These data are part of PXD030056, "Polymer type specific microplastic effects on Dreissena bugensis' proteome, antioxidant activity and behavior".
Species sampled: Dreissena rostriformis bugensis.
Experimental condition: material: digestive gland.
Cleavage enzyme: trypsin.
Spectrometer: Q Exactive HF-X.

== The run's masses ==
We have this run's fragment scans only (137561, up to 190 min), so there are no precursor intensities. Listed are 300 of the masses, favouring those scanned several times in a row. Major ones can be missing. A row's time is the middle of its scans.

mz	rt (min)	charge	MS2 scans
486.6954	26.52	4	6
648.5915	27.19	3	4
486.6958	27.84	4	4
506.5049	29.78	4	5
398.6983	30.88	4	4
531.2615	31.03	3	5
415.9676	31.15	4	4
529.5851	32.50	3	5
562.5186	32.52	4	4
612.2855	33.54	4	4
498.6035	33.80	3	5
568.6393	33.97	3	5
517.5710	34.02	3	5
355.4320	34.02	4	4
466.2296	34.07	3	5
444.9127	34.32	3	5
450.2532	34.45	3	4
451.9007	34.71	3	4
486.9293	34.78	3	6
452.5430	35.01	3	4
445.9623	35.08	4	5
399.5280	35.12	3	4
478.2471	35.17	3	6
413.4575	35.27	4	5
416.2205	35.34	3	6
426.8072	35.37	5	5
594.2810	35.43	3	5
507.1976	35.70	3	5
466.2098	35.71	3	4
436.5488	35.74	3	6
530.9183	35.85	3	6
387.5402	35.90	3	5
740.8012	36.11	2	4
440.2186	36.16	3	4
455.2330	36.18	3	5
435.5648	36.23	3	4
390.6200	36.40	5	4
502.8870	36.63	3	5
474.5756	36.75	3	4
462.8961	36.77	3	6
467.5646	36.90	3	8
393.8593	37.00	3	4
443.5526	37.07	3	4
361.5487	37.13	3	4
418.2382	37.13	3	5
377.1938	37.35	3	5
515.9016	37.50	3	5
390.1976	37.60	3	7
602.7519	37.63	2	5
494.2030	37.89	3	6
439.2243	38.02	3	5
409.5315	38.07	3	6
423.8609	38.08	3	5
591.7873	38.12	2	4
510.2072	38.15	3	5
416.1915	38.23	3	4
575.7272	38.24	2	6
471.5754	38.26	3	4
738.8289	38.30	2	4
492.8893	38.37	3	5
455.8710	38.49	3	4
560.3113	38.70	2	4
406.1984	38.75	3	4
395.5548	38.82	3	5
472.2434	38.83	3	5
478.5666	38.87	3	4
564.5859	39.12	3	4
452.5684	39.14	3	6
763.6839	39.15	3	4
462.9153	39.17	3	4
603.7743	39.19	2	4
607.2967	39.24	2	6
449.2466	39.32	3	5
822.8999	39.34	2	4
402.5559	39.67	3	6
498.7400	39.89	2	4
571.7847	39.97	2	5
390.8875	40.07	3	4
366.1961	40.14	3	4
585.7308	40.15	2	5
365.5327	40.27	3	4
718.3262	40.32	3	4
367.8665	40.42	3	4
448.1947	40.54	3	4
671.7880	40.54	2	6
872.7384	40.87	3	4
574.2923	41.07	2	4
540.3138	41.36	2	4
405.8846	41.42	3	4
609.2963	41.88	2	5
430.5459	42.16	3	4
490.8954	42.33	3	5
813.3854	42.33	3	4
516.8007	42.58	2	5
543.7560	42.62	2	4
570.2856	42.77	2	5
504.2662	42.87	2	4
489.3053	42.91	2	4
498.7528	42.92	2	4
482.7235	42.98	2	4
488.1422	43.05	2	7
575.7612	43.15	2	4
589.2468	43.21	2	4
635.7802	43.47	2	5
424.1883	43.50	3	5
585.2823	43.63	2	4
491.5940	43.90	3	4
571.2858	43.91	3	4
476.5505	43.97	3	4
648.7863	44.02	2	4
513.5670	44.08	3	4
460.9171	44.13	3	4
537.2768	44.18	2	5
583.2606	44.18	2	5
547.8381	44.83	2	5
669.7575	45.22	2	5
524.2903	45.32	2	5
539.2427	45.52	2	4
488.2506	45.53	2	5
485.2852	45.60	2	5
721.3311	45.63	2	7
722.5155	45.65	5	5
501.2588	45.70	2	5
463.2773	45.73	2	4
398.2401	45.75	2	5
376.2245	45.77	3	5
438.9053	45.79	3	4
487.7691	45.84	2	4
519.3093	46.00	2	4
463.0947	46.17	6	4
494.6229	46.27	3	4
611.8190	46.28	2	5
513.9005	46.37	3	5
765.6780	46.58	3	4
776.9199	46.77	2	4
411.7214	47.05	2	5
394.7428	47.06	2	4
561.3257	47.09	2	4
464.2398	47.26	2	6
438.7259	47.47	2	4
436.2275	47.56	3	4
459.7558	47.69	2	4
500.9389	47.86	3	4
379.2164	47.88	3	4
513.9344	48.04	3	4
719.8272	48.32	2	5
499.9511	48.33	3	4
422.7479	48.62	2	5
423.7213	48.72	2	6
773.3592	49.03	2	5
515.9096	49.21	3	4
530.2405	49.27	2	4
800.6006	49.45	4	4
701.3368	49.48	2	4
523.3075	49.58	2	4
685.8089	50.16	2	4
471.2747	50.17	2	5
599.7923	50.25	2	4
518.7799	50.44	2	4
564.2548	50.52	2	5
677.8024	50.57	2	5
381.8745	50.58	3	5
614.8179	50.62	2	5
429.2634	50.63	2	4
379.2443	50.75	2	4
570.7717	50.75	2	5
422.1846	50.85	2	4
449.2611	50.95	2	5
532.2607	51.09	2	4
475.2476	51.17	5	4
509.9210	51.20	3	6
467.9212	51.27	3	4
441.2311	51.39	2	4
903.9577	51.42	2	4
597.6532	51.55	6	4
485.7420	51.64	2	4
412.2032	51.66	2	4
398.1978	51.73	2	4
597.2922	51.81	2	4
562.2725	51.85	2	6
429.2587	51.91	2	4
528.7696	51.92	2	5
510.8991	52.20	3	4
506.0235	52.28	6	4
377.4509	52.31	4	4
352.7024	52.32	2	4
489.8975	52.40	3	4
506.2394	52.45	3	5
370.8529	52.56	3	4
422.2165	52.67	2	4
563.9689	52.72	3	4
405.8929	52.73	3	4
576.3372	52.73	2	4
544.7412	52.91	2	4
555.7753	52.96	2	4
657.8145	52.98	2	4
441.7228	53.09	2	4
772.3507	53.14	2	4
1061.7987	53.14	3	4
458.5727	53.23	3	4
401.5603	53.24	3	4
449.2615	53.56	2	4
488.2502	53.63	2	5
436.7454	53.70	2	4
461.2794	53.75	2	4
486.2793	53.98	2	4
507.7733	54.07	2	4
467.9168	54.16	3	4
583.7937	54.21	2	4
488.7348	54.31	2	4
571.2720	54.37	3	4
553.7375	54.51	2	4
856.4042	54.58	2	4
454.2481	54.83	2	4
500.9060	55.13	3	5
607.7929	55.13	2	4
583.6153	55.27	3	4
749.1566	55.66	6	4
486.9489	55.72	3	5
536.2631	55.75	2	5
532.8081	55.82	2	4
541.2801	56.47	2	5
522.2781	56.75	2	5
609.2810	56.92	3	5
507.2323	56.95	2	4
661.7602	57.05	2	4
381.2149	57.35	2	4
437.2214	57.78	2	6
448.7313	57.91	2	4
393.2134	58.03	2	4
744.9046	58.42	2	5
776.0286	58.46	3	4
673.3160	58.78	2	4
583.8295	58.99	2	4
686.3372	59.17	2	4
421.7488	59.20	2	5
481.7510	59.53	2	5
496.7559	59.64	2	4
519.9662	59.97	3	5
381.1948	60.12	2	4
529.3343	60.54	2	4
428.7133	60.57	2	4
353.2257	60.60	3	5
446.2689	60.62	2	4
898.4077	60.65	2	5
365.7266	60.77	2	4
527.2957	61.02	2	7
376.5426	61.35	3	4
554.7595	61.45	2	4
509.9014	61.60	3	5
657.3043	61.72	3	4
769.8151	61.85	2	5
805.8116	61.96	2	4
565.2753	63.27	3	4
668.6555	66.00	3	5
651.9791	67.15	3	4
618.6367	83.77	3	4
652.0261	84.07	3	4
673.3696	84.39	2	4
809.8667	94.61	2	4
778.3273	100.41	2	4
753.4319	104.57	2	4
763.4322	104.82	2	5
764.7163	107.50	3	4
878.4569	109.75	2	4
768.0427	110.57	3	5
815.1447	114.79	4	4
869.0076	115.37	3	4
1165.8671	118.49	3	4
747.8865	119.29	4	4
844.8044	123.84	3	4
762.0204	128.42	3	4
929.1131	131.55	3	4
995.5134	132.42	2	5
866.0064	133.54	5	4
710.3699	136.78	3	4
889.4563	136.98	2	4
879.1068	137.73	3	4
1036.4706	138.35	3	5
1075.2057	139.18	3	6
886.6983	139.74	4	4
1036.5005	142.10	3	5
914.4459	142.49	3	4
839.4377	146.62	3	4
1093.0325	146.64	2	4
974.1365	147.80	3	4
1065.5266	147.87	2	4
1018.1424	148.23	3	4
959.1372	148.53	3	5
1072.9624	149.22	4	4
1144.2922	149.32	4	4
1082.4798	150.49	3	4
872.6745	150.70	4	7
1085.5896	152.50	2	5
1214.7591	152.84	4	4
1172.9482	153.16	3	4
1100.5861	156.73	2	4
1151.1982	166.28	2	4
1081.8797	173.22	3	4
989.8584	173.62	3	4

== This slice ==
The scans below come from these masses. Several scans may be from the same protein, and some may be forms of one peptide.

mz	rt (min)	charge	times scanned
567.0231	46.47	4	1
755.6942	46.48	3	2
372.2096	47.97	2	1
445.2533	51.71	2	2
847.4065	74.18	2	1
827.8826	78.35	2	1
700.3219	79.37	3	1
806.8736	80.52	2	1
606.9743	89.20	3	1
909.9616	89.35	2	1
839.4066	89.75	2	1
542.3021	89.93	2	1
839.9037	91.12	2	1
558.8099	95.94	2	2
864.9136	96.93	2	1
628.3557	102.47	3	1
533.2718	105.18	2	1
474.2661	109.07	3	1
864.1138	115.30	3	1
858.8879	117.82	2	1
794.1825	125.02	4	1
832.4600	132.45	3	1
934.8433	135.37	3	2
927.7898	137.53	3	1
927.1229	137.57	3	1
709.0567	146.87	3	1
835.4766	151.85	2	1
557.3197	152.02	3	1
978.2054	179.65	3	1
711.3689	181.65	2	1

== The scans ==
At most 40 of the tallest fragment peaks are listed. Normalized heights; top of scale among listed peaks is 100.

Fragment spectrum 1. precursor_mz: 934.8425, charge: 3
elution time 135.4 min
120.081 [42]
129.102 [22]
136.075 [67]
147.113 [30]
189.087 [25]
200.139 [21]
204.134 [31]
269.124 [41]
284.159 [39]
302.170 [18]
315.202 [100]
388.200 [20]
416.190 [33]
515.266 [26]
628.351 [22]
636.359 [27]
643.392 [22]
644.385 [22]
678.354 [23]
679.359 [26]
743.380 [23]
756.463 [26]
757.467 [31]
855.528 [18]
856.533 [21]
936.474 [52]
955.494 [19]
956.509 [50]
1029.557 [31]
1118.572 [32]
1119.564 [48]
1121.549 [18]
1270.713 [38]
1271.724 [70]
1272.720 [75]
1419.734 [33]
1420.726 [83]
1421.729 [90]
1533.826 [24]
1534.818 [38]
Potential peptides: {"TSIYGRPGPVYIDIPGNFVLTQVPAK": "highly likely"}
Fragment assignments:
- y1, 147.113
- y3, 315.202
- y7, 756.463
- y8, 855.528
- y12, 1270.713
- b2, 189.087
- b3, 302.170
- b6, 678.354
- b13, 1419.734
- y1-H2O, 129.102
- y2-H2O, 200.139
- b3-H2O, 284.159
- int. PGN, 269.124
- int. PGNF, 416.190
- imm. F, 120.081
- imm. Y, 136.075

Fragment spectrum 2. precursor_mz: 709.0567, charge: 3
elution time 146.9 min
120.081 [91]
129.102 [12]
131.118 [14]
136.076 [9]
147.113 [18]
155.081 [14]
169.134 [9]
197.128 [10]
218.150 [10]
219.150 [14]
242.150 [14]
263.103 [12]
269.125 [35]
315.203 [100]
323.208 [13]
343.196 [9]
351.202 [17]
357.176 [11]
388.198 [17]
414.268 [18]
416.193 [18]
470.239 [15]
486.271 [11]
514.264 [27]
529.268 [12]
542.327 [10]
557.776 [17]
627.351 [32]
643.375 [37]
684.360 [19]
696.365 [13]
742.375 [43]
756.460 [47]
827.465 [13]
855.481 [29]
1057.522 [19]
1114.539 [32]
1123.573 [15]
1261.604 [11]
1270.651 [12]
Relative to scan 1, the neutral mass is about 677.36 Da lighter. Recurring here: that scan's y1, y3 and y7. Moved by the same mass: scan 1's b13 to 742.375 (b7 here).
Potential peptides: {"PGPVYIDIPGNFVLTQVPAK": "almost certain"}
Fragment assignments:
- y1, 147.113
- y2, 218.150
- y3, 315.203
- y4, 414.268
- y5, 542.327
- y6, 643.375
- y7, 756.460
- b2, 155.081
- b4, 351.202
- b5, 514.264
- b6, 627.351
- b7, 742.375
- b11, 1123.573
- b12, 1270.651
- y1-H2O, 129.102
- a4, 323.208
- a5, 486.271
- int. PV-CO, 169.134
- int. PV, 197.128
- int. PGN, 269.125
- int. LTQ, 343.196
- int. PGNF, 416.193
- imm. F, 120.081
- imm. Y, 136.076

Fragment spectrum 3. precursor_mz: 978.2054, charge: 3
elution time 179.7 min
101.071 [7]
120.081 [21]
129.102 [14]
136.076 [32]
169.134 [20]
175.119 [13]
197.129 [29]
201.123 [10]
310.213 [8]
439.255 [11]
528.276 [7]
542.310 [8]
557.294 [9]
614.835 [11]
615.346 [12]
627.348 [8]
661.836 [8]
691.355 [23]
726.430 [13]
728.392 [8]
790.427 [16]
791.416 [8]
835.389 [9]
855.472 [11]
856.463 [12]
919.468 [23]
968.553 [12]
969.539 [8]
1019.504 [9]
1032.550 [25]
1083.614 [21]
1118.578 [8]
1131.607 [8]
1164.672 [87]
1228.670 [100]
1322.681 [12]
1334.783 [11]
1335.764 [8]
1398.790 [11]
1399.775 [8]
Potential peptides: {"SLKDQGVQYVFGIVGIPVIEVAM[+15.9949]AVQR": "almost certain"}
Fragment assignments:
- y1, 175.119
- y6, 691.355
- y7, 790.427
- y8, 919.468
- y9, 1032.550
- y10, 1131.607
- y11, 1228.670
- y11++, 614.835
- y13, 1398.790
- b2, 201.123
- b7, 728.392
- b8, 856.463
- b9, 1019.504
- b10, 1118.578
- b12, 1322.681
- b12++, 661.836
- y7-CH4SO, 726.430
- y8-CH4SO, 855.472
- y9-CH4SO, 968.553
- y11-CH4SO, 1164.672
- y13-CH4SO, 1334.783
- int. PV-CO, 169.134
- int. PV, 197.129
- int. IPV, 310.213
- int. PVIE, 439.255
- imm. Q, 101.071
- imm. F, 120.081
- imm. Y, 136.076

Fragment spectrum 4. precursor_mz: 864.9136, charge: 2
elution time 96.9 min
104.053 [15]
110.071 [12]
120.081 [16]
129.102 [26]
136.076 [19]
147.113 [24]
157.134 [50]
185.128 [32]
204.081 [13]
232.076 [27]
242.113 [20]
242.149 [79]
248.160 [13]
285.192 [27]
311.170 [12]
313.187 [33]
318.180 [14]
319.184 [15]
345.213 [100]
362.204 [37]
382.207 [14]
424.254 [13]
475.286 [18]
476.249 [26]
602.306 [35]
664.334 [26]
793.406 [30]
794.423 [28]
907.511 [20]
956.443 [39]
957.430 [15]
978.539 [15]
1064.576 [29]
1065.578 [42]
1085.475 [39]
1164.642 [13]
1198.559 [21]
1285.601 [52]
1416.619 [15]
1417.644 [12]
Potential peptides: {"ALGAMSLEYESTMPTK": "almost certain"}
Fragment assignments:
- y1, 147.113
- y2, 248.160
- y3, 345.213
- y4, 476.249
- y6, 664.334
- y8, 956.443
- y9, 1085.475
- y10, 1198.559
- y11, 1285.601
- b2, 185.128
- b3, 242.149
- b4, 313.187
- y1-H2O, 129.102
- a2, 157.134
- a4, 285.192
- imm. M, 104.053
- imm. Y, 136.076

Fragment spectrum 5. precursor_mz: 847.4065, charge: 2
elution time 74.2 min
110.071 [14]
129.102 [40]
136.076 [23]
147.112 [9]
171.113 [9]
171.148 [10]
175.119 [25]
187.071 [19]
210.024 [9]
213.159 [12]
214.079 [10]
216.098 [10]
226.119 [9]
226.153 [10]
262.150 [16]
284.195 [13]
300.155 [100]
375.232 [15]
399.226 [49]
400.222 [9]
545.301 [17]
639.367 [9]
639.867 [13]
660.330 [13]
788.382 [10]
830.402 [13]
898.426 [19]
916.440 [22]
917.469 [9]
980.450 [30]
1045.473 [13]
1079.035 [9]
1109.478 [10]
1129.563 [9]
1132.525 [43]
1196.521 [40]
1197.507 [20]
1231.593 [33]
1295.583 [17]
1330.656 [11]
Potential peptides: {"DAIVVSEGANTM[+15.9949]DISR": "almost certain"}
Fragment assignments:
- y1, 175.119
- y2, 262.150
- y3, 375.232
- y9, 980.450
- y10, 1109.478
- y11, 1196.521
- y12, 1295.583
- b2, 187.071
- b3, 300.155
- b4, 399.226
- y9-CH4SO, 916.440
- y11-CH4SO, 1132.525
- y12-CH4SO, 1231.593
- y13-CH4SO, 1330.656
- int. IV, 213.159
- int. NT, 216.098
- int. AIV, 284.195

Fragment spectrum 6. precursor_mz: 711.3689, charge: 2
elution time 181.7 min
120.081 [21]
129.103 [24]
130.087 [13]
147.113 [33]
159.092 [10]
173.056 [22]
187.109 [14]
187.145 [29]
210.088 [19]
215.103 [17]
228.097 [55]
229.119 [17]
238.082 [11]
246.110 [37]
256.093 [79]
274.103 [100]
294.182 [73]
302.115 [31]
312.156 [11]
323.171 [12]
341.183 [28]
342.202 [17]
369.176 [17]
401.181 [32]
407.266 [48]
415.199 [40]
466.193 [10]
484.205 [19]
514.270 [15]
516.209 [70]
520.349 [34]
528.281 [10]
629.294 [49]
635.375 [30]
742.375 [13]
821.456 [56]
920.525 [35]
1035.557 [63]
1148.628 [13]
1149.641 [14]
Potential peptides: {"DGTLDVWDIIFK": "almost certain"}
Fragment assignments:
- y1, 147.113
- y2, 294.182
- y3, 407.266
- y4, 520.349
- y5, 635.375
- y6, 821.456
- y7, 920.525
- y8, 1035.557
- y9, 1148.628
- b2, 173.056
- b3, 274.103
- y1-H2O, 129.103
- y1-NH3, 130.087
- b3-H2O, 256.093
- b4-H2O, 369.176
- b5-H2O, 484.205
- a3, 246.110
- int. DV-CO, 187.109
- int. DV, 215.103
- int. LD, 229.119
- int. WD, 302.115
- int. DII, 342.202
- int. DVW, 401.181
- int. WDI, 415.199
- int. LDVW, 514.270
- int. DVWD, 516.209
- int. WDII, 528.281
- imm. F, 120.081
- imm. W, 159.092
- y9 13C, 1149.641

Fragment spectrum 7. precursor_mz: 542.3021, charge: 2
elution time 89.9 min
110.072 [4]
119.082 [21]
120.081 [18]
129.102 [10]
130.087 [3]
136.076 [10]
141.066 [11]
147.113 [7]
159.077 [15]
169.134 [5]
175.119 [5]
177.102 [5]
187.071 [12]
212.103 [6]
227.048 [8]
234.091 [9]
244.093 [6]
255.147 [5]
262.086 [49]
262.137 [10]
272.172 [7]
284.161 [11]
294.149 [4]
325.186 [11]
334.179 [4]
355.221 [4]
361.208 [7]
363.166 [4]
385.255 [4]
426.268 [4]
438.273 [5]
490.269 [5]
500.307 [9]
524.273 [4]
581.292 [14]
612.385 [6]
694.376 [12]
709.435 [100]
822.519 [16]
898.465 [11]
Potential peptides: {"TC[+57.0215]IPNILPR": "almost certain"}
Fragment assignments:
- y1, 175.119
- y2, 272.172
- y3, 385.255
- y5, 612.385
- y6, 709.435
- y6++, 355.221
- y7, 822.519
- b2, 262.086
- y2-NH3, 255.147
- a2, 234.091
- int. PN, 212.103
- int. IPN, 325.186
- int. IPNI, 438.273
Looks chimeric with: GEGFLGYVDK (2+), giving y1 147.113, b2 187.071, b3 244.093, y2 262.137, y3 361.208, y4 524.273, y5 581.292, y6 694.376, y8 898.465

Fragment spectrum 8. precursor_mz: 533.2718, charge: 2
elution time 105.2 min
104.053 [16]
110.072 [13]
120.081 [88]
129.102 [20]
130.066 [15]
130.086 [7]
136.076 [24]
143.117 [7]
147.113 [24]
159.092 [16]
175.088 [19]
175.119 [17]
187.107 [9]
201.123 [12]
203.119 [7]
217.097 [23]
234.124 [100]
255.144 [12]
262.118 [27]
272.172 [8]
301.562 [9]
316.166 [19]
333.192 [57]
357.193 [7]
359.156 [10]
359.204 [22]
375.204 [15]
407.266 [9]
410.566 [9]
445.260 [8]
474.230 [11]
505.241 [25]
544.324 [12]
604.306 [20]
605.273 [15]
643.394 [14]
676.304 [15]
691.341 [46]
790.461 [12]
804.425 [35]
Potential peptides: {"NFLSVGDWK": "almost certain"}
Fragment assignments:
- y1, 147.113
- y2, 333.192
- y4, 505.241
- y5, 604.306
- y6, 691.341
- y7, 804.425
- b2, 262.118
- b3, 375.204
- y1-H2O, 129.102
- y1-NH3, 130.086
- y2-NH3, 316.166
- b3-H2O, 357.193
- a2, 234.124
- int. SV, 187.107
- int. LS, 201.123
- int. SVGD, 359.156
- imm. F, 120.081
- imm. W, 159.092

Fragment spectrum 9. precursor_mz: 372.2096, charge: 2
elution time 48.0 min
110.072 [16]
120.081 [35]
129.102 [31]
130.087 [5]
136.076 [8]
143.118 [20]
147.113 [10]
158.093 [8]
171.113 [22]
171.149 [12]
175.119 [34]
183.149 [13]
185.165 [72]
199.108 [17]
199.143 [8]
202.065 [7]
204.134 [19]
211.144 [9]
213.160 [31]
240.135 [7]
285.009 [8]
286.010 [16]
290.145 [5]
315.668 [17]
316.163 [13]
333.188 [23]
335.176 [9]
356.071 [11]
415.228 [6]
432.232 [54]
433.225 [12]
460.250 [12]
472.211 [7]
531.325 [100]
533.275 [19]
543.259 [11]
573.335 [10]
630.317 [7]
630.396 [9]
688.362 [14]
Potential peptides: {"LPTPMGK": "almost certain"}
Fragment assignments:
- y1, 147.113
- y2, 204.134
- y3, 335.176
- y4, 432.232
- y5, 533.275
- y6++, 315.668
- b2, 211.144
- y1-H2O, 129.102
- y1-NH3, 130.087
- a2, 183.149

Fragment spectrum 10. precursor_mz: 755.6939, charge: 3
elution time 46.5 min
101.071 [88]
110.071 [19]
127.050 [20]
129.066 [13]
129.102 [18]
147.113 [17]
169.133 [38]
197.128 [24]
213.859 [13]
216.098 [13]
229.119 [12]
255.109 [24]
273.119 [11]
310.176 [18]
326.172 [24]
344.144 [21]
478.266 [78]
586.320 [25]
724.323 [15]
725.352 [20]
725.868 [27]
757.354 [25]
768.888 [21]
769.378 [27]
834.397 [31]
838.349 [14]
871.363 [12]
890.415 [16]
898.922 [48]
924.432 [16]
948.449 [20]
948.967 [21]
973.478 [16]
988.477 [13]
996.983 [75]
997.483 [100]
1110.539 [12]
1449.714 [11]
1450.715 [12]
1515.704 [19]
Potential peptides: {"GSQPVEMSPIEHSHRDPAYK": "almost certain"}
Fragment assignments:
- y1, 147.113
- y2, 310.176
- y4, 478.266
- y8, 973.478
- y9, 1110.539
- y12, 1449.714
- y12++, 725.352
- y13++, 768.888
- y14++, 834.397
- y15++, 898.922
- y16++, 948.449
- y17++, 996.983
- b3, 273.119
- y1-H2O, 129.102
- y15-NH3++, 890.415
- y17-NH3++, 988.477
- b2-H2O, 127.050
- b3-H2O, 255.109
- int. PV-CO, 169.133
- int. PV, 197.128
- int. SQ, 216.098
- int. VE, 229.119
- int. PVE, 326.172
- imm. Q, 101.071
- imm. H, 110.071
- y17++ 13C, 997.483
- y12 13C, 1450.715

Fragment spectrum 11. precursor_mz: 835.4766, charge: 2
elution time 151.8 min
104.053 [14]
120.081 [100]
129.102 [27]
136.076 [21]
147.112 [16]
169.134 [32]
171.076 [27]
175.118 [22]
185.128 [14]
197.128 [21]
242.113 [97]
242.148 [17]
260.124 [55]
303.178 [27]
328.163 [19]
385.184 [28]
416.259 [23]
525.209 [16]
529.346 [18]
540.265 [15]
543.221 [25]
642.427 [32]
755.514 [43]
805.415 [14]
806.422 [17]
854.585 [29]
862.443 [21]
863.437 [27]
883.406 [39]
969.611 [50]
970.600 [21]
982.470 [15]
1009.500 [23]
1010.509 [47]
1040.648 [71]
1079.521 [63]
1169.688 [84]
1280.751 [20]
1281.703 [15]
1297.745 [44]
Potential peptides: {"STALQEADVILLLGAR": "almost certain"}
Fragment assignments:
- y1, 175.118
- y3, 303.178
- y4, 416.259
- y5, 529.346
- y6, 642.427
- y7, 755.514
- y8, 854.585
- y9, 969.611
- y10, 1040.648
- y11, 1169.688
- y12, 1297.745
- b3, 260.124
- b2-H2O, 171.076
- b3-H2O, 242.113
- b10-H2O, 1010.509
- int. AL, 185.128
- int. LQ, 242.148

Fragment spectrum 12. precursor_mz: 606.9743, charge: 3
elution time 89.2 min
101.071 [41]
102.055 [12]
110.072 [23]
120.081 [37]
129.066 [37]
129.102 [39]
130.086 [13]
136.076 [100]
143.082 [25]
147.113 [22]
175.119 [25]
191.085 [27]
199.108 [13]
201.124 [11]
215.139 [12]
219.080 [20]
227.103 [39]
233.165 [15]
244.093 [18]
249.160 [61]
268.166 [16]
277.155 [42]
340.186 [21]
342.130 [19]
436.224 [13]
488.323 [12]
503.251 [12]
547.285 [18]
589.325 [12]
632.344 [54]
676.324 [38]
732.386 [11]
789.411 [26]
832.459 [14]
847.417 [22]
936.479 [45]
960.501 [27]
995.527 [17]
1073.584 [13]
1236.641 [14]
Potential peptides: {"GADPEIYLLDEDKNVK": "almost certain"}
Fragment assignments:
- y1, 147.113
- y4, 488.323
- y6, 732.386
- y7, 847.417
- y8, 960.501
- y9, 1073.584
- y10, 1236.641
- b2, 129.066
- b3, 244.093
- y1-H2O, 129.102
- y1-NH3, 130.086
- a2, 101.071
- int. PEI, 340.186
- int. DPE, 342.130
- int. PEIY, 503.251
- imm. E, 102.055
- imm. Y, 136.076

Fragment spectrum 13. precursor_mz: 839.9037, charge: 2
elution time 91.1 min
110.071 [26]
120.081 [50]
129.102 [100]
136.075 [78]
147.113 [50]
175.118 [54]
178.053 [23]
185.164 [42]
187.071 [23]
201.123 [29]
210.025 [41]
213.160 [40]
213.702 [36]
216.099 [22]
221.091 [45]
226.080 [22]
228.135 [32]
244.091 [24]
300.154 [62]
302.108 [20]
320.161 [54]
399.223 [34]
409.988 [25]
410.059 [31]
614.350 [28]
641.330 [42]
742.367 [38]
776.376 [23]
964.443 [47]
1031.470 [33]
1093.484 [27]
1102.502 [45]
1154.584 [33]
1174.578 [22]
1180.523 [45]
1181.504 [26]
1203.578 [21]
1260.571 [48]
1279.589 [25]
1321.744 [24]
Potential peptides: {"DAIVVSEGANTMDISR with an M+1 precursor": "highly likely"}
Fragment assignments:
- y1, 175.118
- y9, 964.443
- y10, 1093.484
- y11, 1180.523
- y12, 1279.589
- b2, 187.071
- b3, 300.154
- b4, 399.223

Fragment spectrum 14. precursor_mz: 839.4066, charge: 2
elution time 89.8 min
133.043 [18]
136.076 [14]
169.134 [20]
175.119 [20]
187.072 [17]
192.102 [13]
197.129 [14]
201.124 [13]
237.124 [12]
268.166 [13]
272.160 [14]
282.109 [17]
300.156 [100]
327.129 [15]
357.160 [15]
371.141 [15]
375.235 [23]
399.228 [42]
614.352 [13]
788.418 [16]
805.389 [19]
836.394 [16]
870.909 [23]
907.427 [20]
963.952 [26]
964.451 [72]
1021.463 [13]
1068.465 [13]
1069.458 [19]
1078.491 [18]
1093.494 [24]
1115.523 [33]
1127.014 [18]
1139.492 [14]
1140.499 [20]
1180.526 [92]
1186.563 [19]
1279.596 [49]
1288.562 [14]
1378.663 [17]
Relative to scan 5, the neutral mass is about 16.00 Da lighter. Recurring here: that scan's b2, b3, b4, y1 and y3. Moved by the same mass: that scan's y9 to 964.451, y10 to 1093.494, y11 to 1180.526, y12 to 1279.596.
Potential peptides: {"DAIVVSEGANTMDISR": "almost certain"}
Fragment assignments:
- y1, 175.119
- y3, 375.235
- y7, 836.394
- y8, 907.427
- y9, 964.451
- y10, 1093.494
- y11, 1180.526
- y12, 1279.596
- y13, 1378.663
- b2, 187.072
- b3, 300.156
- b4, 399.228
- a3, 272.160
- int. IS, 201.124

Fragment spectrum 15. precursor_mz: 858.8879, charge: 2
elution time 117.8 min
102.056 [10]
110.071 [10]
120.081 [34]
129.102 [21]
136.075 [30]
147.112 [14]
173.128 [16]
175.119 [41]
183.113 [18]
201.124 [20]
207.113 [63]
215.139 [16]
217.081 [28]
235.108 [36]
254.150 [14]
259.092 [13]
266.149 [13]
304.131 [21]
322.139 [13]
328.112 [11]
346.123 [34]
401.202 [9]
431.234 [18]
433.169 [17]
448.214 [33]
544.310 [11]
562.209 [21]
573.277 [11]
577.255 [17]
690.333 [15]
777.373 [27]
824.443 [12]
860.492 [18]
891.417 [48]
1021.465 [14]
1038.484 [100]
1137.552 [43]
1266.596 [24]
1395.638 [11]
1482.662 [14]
Potential peptides: {"SFSEEVFNSLEGTDR": "almost certain"}
Fragment assignments:
- y1, 175.119
- y4, 448.214
- y5, 577.255
- y7, 777.373
- y8, 891.417
- y9, 1038.484
- y10, 1137.552
- y11, 1266.596
- y12, 1395.638
- y13, 1482.662
- b2, 235.108
- b3, 322.139
- y9-NH3, 1021.465
- b3-H2O, 304.131
- b4-H2O, 433.169
- b5-H2O, 562.209
- a2, 207.113
- int. SL-CO, 173.128
- int. SL-H2O, 183.113
- int. SL, 201.124
- int. SE, 217.081
- int. EE, 259.092
- int. SEE-H2O, 328.112
- int. SEE, 346.123
- int. LEGT, 401.202
- imm. E, 102.056
- imm. F, 120.081

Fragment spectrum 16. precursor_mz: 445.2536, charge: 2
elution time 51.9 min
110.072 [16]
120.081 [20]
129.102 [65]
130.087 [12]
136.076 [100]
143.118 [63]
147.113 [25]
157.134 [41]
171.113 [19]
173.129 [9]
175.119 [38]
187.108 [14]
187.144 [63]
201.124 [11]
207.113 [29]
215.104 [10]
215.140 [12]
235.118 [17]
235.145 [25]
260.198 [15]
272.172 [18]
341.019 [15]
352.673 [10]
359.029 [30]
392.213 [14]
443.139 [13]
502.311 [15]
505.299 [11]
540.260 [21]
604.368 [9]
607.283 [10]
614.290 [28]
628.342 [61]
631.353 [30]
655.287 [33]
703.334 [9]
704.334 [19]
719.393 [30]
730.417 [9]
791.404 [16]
Potential peptides: {"AVDVLSSAK": "almost certain"}
Fragment assignments:
- y1, 147.113
- y4, 392.213
- y5, 505.299
- y6, 604.368
- y7, 719.393
- b2, 171.113
- y1-H2O, 129.102
- y1-NH3, 130.087
- y2-NH3, 201.124
- a2, 143.118

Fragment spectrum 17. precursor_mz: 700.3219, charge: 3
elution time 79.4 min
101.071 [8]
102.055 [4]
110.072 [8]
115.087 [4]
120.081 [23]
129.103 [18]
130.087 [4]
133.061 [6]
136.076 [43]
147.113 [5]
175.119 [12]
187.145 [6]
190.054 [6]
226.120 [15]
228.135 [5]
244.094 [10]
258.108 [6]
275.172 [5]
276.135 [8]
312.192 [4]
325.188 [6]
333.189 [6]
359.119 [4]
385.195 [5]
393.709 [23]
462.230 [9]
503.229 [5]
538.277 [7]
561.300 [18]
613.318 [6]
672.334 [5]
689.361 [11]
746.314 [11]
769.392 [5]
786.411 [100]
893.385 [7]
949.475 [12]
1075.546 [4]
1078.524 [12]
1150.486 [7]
Potential peptides: {"DQDKMGAFQEYPQVESAR": "almost certain"}
Fragment assignments:
- y1, 175.119
- y3, 333.189
- y4, 462.230
- y5, 561.300
- y6, 689.361
- y7, 786.411
- y7++, 393.709
- y8, 949.475
- y9, 1078.524
- b2, 244.094
- b3, 359.119
- b7, 746.314
- b8, 893.385
- b10, 1150.486
- y6-NH3, 672.334
- y7-NH3, 769.392
- y7-NH3++, 385.195
- int. PQ, 226.120
- int. QV, 228.135
- int. QE, 258.108
- int. FQ, 276.135
- int. PQV, 325.188
- int. QDKM, 503.229
- imm. Q, 101.071
- imm. E, 102.055
- imm. F, 120.081
- imm. Y, 136.076

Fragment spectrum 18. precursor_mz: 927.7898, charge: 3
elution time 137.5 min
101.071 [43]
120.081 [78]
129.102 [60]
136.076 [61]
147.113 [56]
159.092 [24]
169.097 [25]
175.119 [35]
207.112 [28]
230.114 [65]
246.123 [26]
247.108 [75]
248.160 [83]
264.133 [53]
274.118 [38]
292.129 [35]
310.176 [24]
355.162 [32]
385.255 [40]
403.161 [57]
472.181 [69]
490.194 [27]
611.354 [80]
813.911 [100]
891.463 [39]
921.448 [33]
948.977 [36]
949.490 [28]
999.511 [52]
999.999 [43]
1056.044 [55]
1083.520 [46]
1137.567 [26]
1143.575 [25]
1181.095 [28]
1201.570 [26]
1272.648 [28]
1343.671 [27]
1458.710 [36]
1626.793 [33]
Potential peptides: {"QYQSYLTDGC[+57.0215]WSPVRPSVFFITK with an M+2 precursor": "about even"}
Fragment assignments:
- y1, 147.113
- y2, 248.160
- b2, 292.129
- y1-H2O, 129.102
- b2-H2O, 274.118
- b3-NH3, 403.161
- b4-NH3, 490.194
- b20-NH3++, 1201.570
- a1, 101.071
- a2, 264.133
- prec-NH3+++, 921.448
- imm. F, 120.081
- imm. Y, 136.076
- imm. W, 159.092

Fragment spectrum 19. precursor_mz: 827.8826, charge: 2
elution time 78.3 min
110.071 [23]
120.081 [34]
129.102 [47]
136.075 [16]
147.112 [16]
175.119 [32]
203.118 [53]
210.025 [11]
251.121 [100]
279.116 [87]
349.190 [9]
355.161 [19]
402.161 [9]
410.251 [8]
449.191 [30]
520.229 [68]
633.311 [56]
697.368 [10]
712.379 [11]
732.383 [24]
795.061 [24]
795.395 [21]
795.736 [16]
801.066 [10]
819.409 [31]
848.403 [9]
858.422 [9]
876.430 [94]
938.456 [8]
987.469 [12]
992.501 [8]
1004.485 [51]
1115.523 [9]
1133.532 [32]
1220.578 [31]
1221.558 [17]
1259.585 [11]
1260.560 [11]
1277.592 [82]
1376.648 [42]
Potential peptides: {"FMVGSEQGSVIAC[+57.0215]NR": "almost certain"}
Fragment assignments:
- y1, 175.119
- y3, 449.191
- y4, 520.229
- y5, 633.311
- y6, 732.383
- y7, 819.409
- y8, 876.430
- y9, 1004.485
- y10, 1133.532
- y11, 1220.578
- y12, 1277.592
- y13, 1376.648
- b2, 279.116
- y8-H2O, 858.422
- y9-NH3, 987.469
- y10-H2O, 1115.523
- y12-H2O, 1259.585
- y12-NH3, 1260.560
- a2, 251.121
- int. GSEQ, 402.161
- imm. F, 120.081

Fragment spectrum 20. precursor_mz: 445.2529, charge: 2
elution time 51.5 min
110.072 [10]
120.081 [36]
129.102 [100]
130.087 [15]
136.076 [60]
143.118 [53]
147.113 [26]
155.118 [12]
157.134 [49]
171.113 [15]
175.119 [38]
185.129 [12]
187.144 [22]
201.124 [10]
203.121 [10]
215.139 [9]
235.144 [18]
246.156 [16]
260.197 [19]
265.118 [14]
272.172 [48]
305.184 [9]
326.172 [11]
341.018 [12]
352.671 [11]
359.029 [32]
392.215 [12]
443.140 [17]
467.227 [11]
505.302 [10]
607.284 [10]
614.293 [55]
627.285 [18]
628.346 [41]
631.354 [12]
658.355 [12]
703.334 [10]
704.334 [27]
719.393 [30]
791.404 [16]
The same precursor as scan 16 and at about the same time. Recurring here: scan 16's b2, y1, y4, y5 and y7.
Potential peptides: {"AVDVLSSAK": "almost certain"}
Fragment assignments:
- y1, 147.113
- y3, 305.184
- y4, 392.215
- y5, 505.302
- y7, 719.393
- b2, 171.113
- y1-H2O, 129.102
- y1-NH3, 130.087
- y2-NH3, 201.124
- a2, 143.118

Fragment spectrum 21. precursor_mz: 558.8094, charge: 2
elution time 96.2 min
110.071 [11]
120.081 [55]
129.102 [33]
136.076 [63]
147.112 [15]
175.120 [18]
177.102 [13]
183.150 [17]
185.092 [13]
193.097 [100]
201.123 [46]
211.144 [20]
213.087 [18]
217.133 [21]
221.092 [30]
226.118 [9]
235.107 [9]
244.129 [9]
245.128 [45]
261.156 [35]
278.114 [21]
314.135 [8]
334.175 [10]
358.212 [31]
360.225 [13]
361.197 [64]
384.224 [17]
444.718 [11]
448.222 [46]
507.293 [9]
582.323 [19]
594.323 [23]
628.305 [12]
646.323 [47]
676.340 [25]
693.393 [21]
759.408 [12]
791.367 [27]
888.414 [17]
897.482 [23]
Potential peptides: {"LPFLPTPM[+15.9949]GK": "almost certain"}
Fragment assignments:
- y1, 147.112
- y4, 448.222
- y6, 646.323
- y7, 759.408
- b2, 211.144
- b3, 358.212
- y1-H2O, 129.102
- y4-CH4SO, 384.224
- y6-CH4SO, 582.323
- a2, 183.150
- imm. F, 120.081

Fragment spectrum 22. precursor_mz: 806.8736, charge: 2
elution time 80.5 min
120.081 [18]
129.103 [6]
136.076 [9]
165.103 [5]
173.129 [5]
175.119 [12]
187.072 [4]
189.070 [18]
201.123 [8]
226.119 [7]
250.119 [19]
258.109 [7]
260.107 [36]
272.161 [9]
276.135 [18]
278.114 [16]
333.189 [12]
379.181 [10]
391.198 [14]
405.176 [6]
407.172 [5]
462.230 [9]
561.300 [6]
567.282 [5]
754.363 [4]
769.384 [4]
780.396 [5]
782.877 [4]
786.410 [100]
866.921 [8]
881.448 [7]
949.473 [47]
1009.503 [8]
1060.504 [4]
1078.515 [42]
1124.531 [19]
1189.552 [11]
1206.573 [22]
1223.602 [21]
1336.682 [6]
Compared with scan 17, this peptide measures about 486.21 Da lighter. The peaks in common include scan 17's y1, y3, y4, y5, y7, y8 and y9. Shifted by that mass: that scan's b7 to 260.107 (b3 here), b8 to 407.172 (b4 here).
Potential peptides: {"MGAFQEYPQVESAR": "almost certain"}
Fragment assignments:
- y1, 175.119
- y3, 333.189
- y4, 462.230
- y5, 561.300
- y7, 786.410
- y8, 949.473
- y9, 1078.515
- y10, 1206.573
- b2, 189.070
- b3, 260.107
- b4, 407.172
- y7-NH3, 769.384
- y9-H2O, 1060.504
- y10-NH3, 1189.552
- a4, 379.181
- int. PQ, 226.119
- int. QE, 258.109
- int. FQ, 276.135
- int. FQE, 405.176
- imm. F, 120.081
- imm. Y, 136.076
Looks chimeric with: NYIVDQTNVYASAR (2+), giving b2 278.114, b3 391.198, y7 780.396, y8 881.448, y9 1009.503, y10 1124.531, y11 1223.602, y12 1336.682

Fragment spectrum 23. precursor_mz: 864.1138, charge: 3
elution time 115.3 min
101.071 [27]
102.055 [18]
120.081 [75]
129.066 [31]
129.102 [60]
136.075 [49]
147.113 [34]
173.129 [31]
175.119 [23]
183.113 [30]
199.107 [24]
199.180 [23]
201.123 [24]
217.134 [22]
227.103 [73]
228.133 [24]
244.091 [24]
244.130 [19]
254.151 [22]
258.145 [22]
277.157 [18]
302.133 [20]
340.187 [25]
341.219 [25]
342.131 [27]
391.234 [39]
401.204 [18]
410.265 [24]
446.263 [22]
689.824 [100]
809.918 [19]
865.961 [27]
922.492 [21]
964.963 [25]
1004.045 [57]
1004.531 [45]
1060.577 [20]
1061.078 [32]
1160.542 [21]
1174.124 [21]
Potential peptides: {"GADPEIYLLDEDKNVKETLGIEK with an M+1 precursor": "highly likely"}
Fragment assignments:
- y1, 147.113
- y4, 446.263
- y15++, 865.961
- y16++, 922.492
- y17++, 1004.045
- y18++, 1060.577
- b2, 129.066
- b3, 244.091
- y1-H2O, 129.102
- y2-H2O, 258.145
- a2, 101.071
- int. PEI, 340.187
- int. DPE, 342.131
- int. ETLG, 401.204
- imm. E, 102.055
- imm. Y, 136.075
- y18++ 13C, 1061.078

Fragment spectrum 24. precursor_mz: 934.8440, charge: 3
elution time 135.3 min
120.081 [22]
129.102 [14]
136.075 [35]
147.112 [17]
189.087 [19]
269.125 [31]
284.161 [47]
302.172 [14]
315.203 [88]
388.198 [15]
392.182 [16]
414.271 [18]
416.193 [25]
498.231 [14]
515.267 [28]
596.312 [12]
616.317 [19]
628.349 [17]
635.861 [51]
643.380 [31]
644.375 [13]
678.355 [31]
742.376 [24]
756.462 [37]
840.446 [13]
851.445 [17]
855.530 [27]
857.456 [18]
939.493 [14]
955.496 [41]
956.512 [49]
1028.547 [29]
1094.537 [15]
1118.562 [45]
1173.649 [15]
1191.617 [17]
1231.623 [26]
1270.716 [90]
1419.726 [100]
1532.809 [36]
Same precursor as scan 1 and at about the same time. Recurring here: scan 1's b3, b6, b13, y1, y3, y7, y8 and y12.
Potential peptides: {"TSIYGRPGPVYIDIPGNFVLTQVPAK": "almost certain"}
Fragment assignments:
- y1, 147.112
- y3, 315.203
- y4, 414.271
- y6, 643.380
- y7, 756.462
- y8, 855.530
- y12, 1270.716
- y12++, 635.861
- b2, 189.087
- b3, 302.172
- b6, 678.355
- b10, 1028.547
- b11, 1191.617
- b11++, 596.312
- b13, 1419.726
- b14, 1532.809
- y1-H2O, 129.102
- b3-H2O, 284.161
- int. PGN, 269.125
- int. YID, 392.182
- int. PGNF, 416.193
- int. PGNFVL, 628.349
- imm. F, 120.081
- imm. Y, 136.075

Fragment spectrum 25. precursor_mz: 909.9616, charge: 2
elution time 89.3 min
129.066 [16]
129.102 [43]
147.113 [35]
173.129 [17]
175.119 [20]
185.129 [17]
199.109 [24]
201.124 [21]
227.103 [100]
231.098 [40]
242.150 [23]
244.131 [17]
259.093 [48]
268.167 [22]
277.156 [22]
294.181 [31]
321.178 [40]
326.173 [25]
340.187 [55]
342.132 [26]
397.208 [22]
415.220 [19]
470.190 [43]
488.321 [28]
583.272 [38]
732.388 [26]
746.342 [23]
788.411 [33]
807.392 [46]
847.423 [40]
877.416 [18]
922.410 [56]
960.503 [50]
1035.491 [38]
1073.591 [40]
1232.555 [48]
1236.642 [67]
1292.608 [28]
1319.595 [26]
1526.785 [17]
Same neutral mass as scan 12, at another charge and at about the same time. Shared peaks include scan 12's b2, y1, y4, y6, y7, y8, y9 and y10.
Potential peptides: {"GADPEIYLLDEDKNVK": "almost certain"}
Fragment assignments:
- y1, 147.113
- y4, 488.321
- y6, 732.388
- y7, 847.423
- y8, 960.503
- y9, 1073.591
- y10, 1236.642
- y13++, 788.411
- b2, 129.066
- b5, 470.190
- b6, 583.272
- b7, 746.342
- y1-H2O, 129.102
- int. PEI, 340.187
- int. DPE, 342.132
Looks chimeric with: ALTELEQLDGSQDVSSK (2+), giving b2 185.129, y3 321.178, b4 415.220, y8 807.392, y9 922.410, y10 1035.491, y12 1292.608

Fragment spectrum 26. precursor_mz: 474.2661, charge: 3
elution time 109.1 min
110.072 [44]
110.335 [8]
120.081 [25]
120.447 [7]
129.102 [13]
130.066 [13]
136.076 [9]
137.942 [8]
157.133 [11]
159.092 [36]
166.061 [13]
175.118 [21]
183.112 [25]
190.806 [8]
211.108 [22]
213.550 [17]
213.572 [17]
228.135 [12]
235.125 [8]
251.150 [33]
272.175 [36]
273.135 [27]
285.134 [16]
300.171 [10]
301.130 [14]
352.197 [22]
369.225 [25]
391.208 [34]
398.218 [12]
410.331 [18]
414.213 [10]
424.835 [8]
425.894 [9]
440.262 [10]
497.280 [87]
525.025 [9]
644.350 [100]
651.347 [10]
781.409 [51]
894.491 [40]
Potential peptides: {"LNWILHFGAPPR": "almost certain"}
Fragment assignments:
- y1, 175.118
- y2, 272.175
- y3, 369.225
- y4, 440.262
- y5, 497.280
- y6, 644.350
- y7, 781.409
- y7++, 391.208
- y8, 894.491
- b2, 228.135
- b3, 414.213
- y3-NH3, 352.197
- b2-NH3, 211.108
- int. LH, 251.150
- int. NW-CO, 273.135
- int. HF, 285.134
- int. WI, 300.171
- int. NW, 301.130
- int. LHF, 398.218
- imm. H, 110.072
- imm. F, 120.081
- imm. W, 159.092

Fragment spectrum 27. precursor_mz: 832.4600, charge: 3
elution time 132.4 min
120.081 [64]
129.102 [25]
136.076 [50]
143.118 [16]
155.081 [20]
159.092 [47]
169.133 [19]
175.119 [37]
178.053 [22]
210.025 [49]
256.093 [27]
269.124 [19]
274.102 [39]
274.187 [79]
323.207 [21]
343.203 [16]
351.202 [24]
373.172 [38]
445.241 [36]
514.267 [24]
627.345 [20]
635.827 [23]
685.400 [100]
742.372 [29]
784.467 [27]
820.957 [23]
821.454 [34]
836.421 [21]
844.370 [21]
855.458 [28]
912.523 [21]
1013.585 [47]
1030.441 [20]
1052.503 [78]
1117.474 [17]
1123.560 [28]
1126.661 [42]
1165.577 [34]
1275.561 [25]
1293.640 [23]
Compared with scan 2, the neutral mass is about 370.21 Da heavier. Shared peaks include that scan's b2, b4, b5, b6, b7 and b11. Shifted by that mass: scan 2's y3 to 685.400 (y6 here), y4 to 784.467 (y7 here), y5 to 912.523 (y8 here), y6 to 1013.585 (y9 here), y7 to 1126.661 (y10 here).
Potential peptides: {"PGPVYIDIPGNFVLTQVPAKDVR": "almost certain"}
Fragment assignments:
- y1, 175.119
- y2, 274.187
- y6, 685.400
- y6++, 343.203
- y7, 784.467
- y8, 912.523
- y9, 1013.585
- y10, 1126.661
- y15++, 820.957
- b2, 155.081
- b4, 351.202
- b5, 514.267
- b6, 627.345
- b7, 742.372
- b8, 855.458
- b11, 1123.560
- a4, 323.207
- int. PGN, 269.124
- imm. F, 120.081
- imm. Y, 136.076
- y15++ 13C, 821.454

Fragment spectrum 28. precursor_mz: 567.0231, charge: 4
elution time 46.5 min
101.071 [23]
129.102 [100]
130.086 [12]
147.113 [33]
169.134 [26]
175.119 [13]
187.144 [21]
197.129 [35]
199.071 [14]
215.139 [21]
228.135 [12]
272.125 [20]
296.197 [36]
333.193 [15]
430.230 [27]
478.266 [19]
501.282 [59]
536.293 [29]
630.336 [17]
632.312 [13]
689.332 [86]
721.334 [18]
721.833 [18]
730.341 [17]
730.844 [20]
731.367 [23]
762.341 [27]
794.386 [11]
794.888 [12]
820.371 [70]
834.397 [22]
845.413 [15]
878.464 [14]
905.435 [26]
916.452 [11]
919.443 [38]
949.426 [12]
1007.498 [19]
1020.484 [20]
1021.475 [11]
Same neutral mass as scan 10, at another charge and at about the same time. Recurring here: that scan's y1, y4 and y14++.
Potential peptides: {"GSQPVEMSPIEHSHRDPAYK": "about even"}
Fragment assignments:
- y1, 147.113
- y4, 478.266
- y14++, 834.397
- y1-H2O, 129.102
- y1-NH3, 130.086
- imm. Q, 101.071

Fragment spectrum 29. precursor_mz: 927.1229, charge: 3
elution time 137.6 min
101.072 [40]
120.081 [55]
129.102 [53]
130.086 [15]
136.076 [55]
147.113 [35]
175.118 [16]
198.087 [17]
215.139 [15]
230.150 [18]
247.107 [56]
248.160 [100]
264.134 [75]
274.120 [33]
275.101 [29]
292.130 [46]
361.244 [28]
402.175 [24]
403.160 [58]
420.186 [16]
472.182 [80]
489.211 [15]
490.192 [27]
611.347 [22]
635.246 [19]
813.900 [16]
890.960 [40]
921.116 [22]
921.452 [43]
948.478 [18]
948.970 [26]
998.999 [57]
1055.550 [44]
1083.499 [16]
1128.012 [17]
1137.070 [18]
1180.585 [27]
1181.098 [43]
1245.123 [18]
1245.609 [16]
Potential peptides: {"QYQSYLTDGC[+57.0215]WSPVRPSVFFITK": "highly likely"}
Fragment assignments:
- y1, 147.113
- y2, 248.160
- y3, 361.244
- y15++, 890.960
- y16++, 948.478
- y17++, 998.999
- y18++, 1055.550
- y19++, 1137.070
- y20++, 1180.585
- b2, 292.130
- b3, 420.186
- y1-H2O, 129.102
- y1-NH3, 130.086
- y2-H2O, 230.150
- b2-H2O, 274.120
- b2-NH3, 275.101
- b3-H2O, 402.175
- b3-NH3, 403.160
- b4-H2O, 489.211
- b4-NH3, 490.192
- b19-NH3++, 1128.012
- a1, 101.072
- a2, 264.134
- prec-H2O+++, 921.116
- prec-NH3+++, 921.452
- int. LT, 215.139
- imm. F, 120.081
- imm. Y, 136.076

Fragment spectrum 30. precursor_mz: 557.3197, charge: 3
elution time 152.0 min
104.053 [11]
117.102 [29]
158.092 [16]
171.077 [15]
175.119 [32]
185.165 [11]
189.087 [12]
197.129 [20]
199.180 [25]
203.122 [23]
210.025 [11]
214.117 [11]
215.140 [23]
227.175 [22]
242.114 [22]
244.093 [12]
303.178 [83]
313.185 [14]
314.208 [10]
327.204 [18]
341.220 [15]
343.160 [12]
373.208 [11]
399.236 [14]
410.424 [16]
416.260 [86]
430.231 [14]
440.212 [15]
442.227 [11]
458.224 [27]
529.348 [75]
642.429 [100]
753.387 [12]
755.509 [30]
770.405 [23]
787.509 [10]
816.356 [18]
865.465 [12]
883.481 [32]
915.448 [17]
The same neutral mass as scan 11, at another charge and at about the same time. Shared peaks include that scan's y1, y3, y4, y5, y6 and y7.
Potential peptides: {"STALQEADVILLLGAR": "almost certain"}
Fragment assignments:
- y1, 175.119
- y3, 303.178
- y4, 416.260
- y5, 529.348
- y6, 642.429
- y7, 755.509
- b2, 189.087
- b4, 373.208
- b9, 915.448
- y1-NH3, 158.092
- y4-NH3, 399.236
- b2-H2O, 171.077
- b3-H2O, 242.114
- int. IL-CO, 199.180
- int. IL, 227.175
- int. ALQ, 313.185
- int. ALQE, 442.227

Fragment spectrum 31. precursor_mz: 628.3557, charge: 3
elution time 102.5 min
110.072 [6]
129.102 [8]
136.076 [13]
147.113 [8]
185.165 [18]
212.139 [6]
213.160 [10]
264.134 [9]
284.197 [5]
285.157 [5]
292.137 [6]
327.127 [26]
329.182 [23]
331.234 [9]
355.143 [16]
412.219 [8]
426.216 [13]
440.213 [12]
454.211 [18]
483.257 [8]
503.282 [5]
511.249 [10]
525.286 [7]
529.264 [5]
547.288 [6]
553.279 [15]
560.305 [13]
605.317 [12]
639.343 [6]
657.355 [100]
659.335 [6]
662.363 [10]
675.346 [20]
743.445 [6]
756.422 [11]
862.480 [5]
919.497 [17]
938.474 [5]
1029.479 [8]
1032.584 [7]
Potential peptides: {"IVAIYPGHLGPVYSLQR": "highly likely"}
Fragment assignments:
- y7, 862.480
- y8, 919.497
- y9, 1032.584
- y12++, 662.363
- b2, 213.160
- b3, 284.197
- y11-NH3++, 605.317
- a2, 185.165
- int. SLQ, 329.182
- imm. H, 110.072
- imm. Y, 136.076
Looks chimeric with: VGINYQPPC[+57.0215]VVPGGDLAK (3+), giving y1 147.113, y3 331.234, y5 503.282, b5 547.288, y6 560.305, y7 657.355, b6 675.346, y8 756.422, b9 1029.479

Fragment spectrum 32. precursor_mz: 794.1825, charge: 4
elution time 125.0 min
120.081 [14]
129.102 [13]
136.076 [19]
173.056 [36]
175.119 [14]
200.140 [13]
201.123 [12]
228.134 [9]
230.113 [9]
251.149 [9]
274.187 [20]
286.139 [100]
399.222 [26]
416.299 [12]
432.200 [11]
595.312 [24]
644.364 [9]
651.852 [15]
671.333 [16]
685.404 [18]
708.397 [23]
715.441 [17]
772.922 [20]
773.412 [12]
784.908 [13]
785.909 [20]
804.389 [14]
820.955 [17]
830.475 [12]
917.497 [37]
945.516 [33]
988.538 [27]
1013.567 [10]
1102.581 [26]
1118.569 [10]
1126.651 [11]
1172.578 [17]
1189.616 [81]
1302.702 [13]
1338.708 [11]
Potential peptides: {"TSIYGRPGPVYIDIPGNFVLTQVPAKDVR with an M+1 precursor": "about even"}
Fragment assignments:
- y1, 175.119
- y2, 274.187
- y6, 685.404
- y9, 1013.567
- y10, 1126.651
- y15++, 820.955
- imm. F, 120.081
- imm. Y, 136.076

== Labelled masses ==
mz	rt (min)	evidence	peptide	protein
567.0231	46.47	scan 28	GSQPVEMSPIEHSHRDPAYK (uncertain)	Dynein intermediate chain 3, ciliary (A0A9D4DEQ3), if the peptide is right
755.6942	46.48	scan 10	GSQPVEMSPIEHSHRDPAYK	Dynein intermediate chain 3, ciliary (A0A9D4DEQ3)
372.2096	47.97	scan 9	LPTPMGK	2-hydroxyacyl-CoA lyase 1 (A0A9D4CDK3)
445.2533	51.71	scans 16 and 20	AVDVLSSAK	2-hydroxyacyl-CoA lyase 1 (A0A9D4CDK3)
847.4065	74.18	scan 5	DAIVVSEGANTM[+15.9949]DISR	2-hydroxyacyl-CoA lyase 1 (A0A9D4CDK3)
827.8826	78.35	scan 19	FMVGSEQGSVIAC[+57.0215]NR	Dynein intermediate chain 3, ciliary (A0A9D4DEQ3)
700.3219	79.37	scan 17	DQDKMGAFQEYPQVESAR	2-hydroxyacyl-CoA lyase 1 (A0A9D4CDK3)
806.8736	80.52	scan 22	MGAFQEYPQVESAR	2-hydroxyacyl-CoA lyase 1 (A0A9D4CDK3)
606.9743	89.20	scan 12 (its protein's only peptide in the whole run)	GADPEIYLLDEDKNVK	Chitin-binding type-4 domain-containing protein (A0A9D4FNR9) (rests on one peptide)
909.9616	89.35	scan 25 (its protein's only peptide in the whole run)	GADPEIYLLDEDKNVK	Chitin-binding type-4 domain-containing protein (A0A9D4FNR9) (rests on one peptide)
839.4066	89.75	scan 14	DAIVVSEGANTMDISR	2-hydroxyacyl-CoA lyase 1 (A0A9D4CDK3)
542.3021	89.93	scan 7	TC[+57.0215]IPNILPR	2-hydroxyacyl-CoA lyase 1 (A0A9D4CDK3)
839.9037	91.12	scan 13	DAIVVSEGANTMDISR with an M+1 precursor	2-hydroxyacyl-CoA lyase 1 (A0A9D4CDK3)
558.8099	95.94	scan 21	LPFLPTPM[+15.9949]GK	2-hydroxyacyl-CoA lyase 1 (A0A9D4CDK3)
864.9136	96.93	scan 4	ALGAMSLEYESTMPTK	Dynein intermediate chain 3, ciliary (A0A9D4DEQ3)
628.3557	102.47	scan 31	IVAIYPGHLGPVYSLQR	Dynein intermediate chain 3, ciliary (A0A9D4DEQ3)
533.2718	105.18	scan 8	NFLSVGDWK	Dynein intermediate chain 3, ciliary (A0A9D4DEQ3)
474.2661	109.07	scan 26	LNWILHFGAPPR	2-hydroxyacyl-CoA lyase 1 (A0A9D4CDK3)
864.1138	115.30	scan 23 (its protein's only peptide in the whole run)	GADPEIYLLDEDKNVKETLGIEK with an M+1 precursor	Chitin-binding type-4 domain-containing protein (A0A9D4FNR9) (rests on one peptide)
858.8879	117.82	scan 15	SFSEEVFNSLEGTDR	2-hydroxyacyl-CoA lyase 1 (A0A9D4CDK3)
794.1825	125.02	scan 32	TSIYGRPGPVYIDIPGNFVLTQVPAKDVR with an M+1 precursor (uncertain)	2-hydroxyacyl-CoA lyase 1 (A0A9D4CDK3), if the peptide is right
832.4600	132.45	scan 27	PGPVYIDIPGNFVLTQVPAKDVR	2-hydroxyacyl-CoA lyase 1 (A0A9D4CDK3)
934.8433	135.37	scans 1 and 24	TSIYGRPGPVYIDIPGNFVLTQVPAK	2-hydroxyacyl-CoA lyase 1 (A0A9D4CDK3)
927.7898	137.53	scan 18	QYQSYLTDGC[+57.0215]WSPVRPSVFFITK with an M+2 precursor (uncertain)	Dynein intermediate chain 3, ciliary (A0A9D4DEQ3), if the peptide is right
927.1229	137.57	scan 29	QYQSYLTDGC[+57.0215]WSPVRPSVFFITK	Dynein intermediate chain 3, ciliary (A0A9D4DEQ3)
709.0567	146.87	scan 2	PGPVYIDIPGNFVLTQVPAK	2-hydroxyacyl-CoA lyase 1 (A0A9D4CDK3)
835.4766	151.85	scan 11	STALQEADVILLLGAR	2-hydroxyacyl-CoA lyase 1 (A0A9D4CDK3)
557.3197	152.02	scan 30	STALQEADVILLLGAR	2-hydroxyacyl-CoA lyase 1 (A0A9D4CDK3)
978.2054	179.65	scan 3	SLKDQGVQYVFGIVGIPVIEVAM[+15.9949]AVQR	2-hydroxyacyl-CoA lyase 1 (A0A9D4CDK3)
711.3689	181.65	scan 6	DGTLDVWDIIFK	Dynein intermediate chain 3, ciliary (A0A9D4DEQ3)

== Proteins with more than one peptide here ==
- Scans 1, 2, 3, 5, 7, 9, 11, 13, 14, 15, 16, 17, 20, 21, 22, 24, 26, 27 and 30: 14 peptides of 2-hydroxyacyl-CoA lyase 1 (DPMN_064426, A0A9D4CDK3, Dreissena polymorpha). These scans cover residues 15-41, 107-124, 149-177, 198-206, 234-243, 259-286, 385-409 and 482-496 of its 583 residues. Scan 32 may belong here too.
- Scans 4, 6, 8, 10, 19, 29 and 31: 7 peptides of Dynein intermediate chain 3, ciliary (DPMN_181571, A0A9D4DEQ3, Dreissena polymorpha). These scans cover residues 248-267, 316-346, 355-371, 378-386, 404-426 and 428-439 of its 596 residues. Scans 18 and 28 may belong here too.
- Scans 12, 23 and 25: 2 peptides of Chitin-binding type-4 domain-containing protein (DPMN_153369, A0A9D4FNR9, Dreissena polymorpha). These scans cover residues 52-74 of its 362 residues.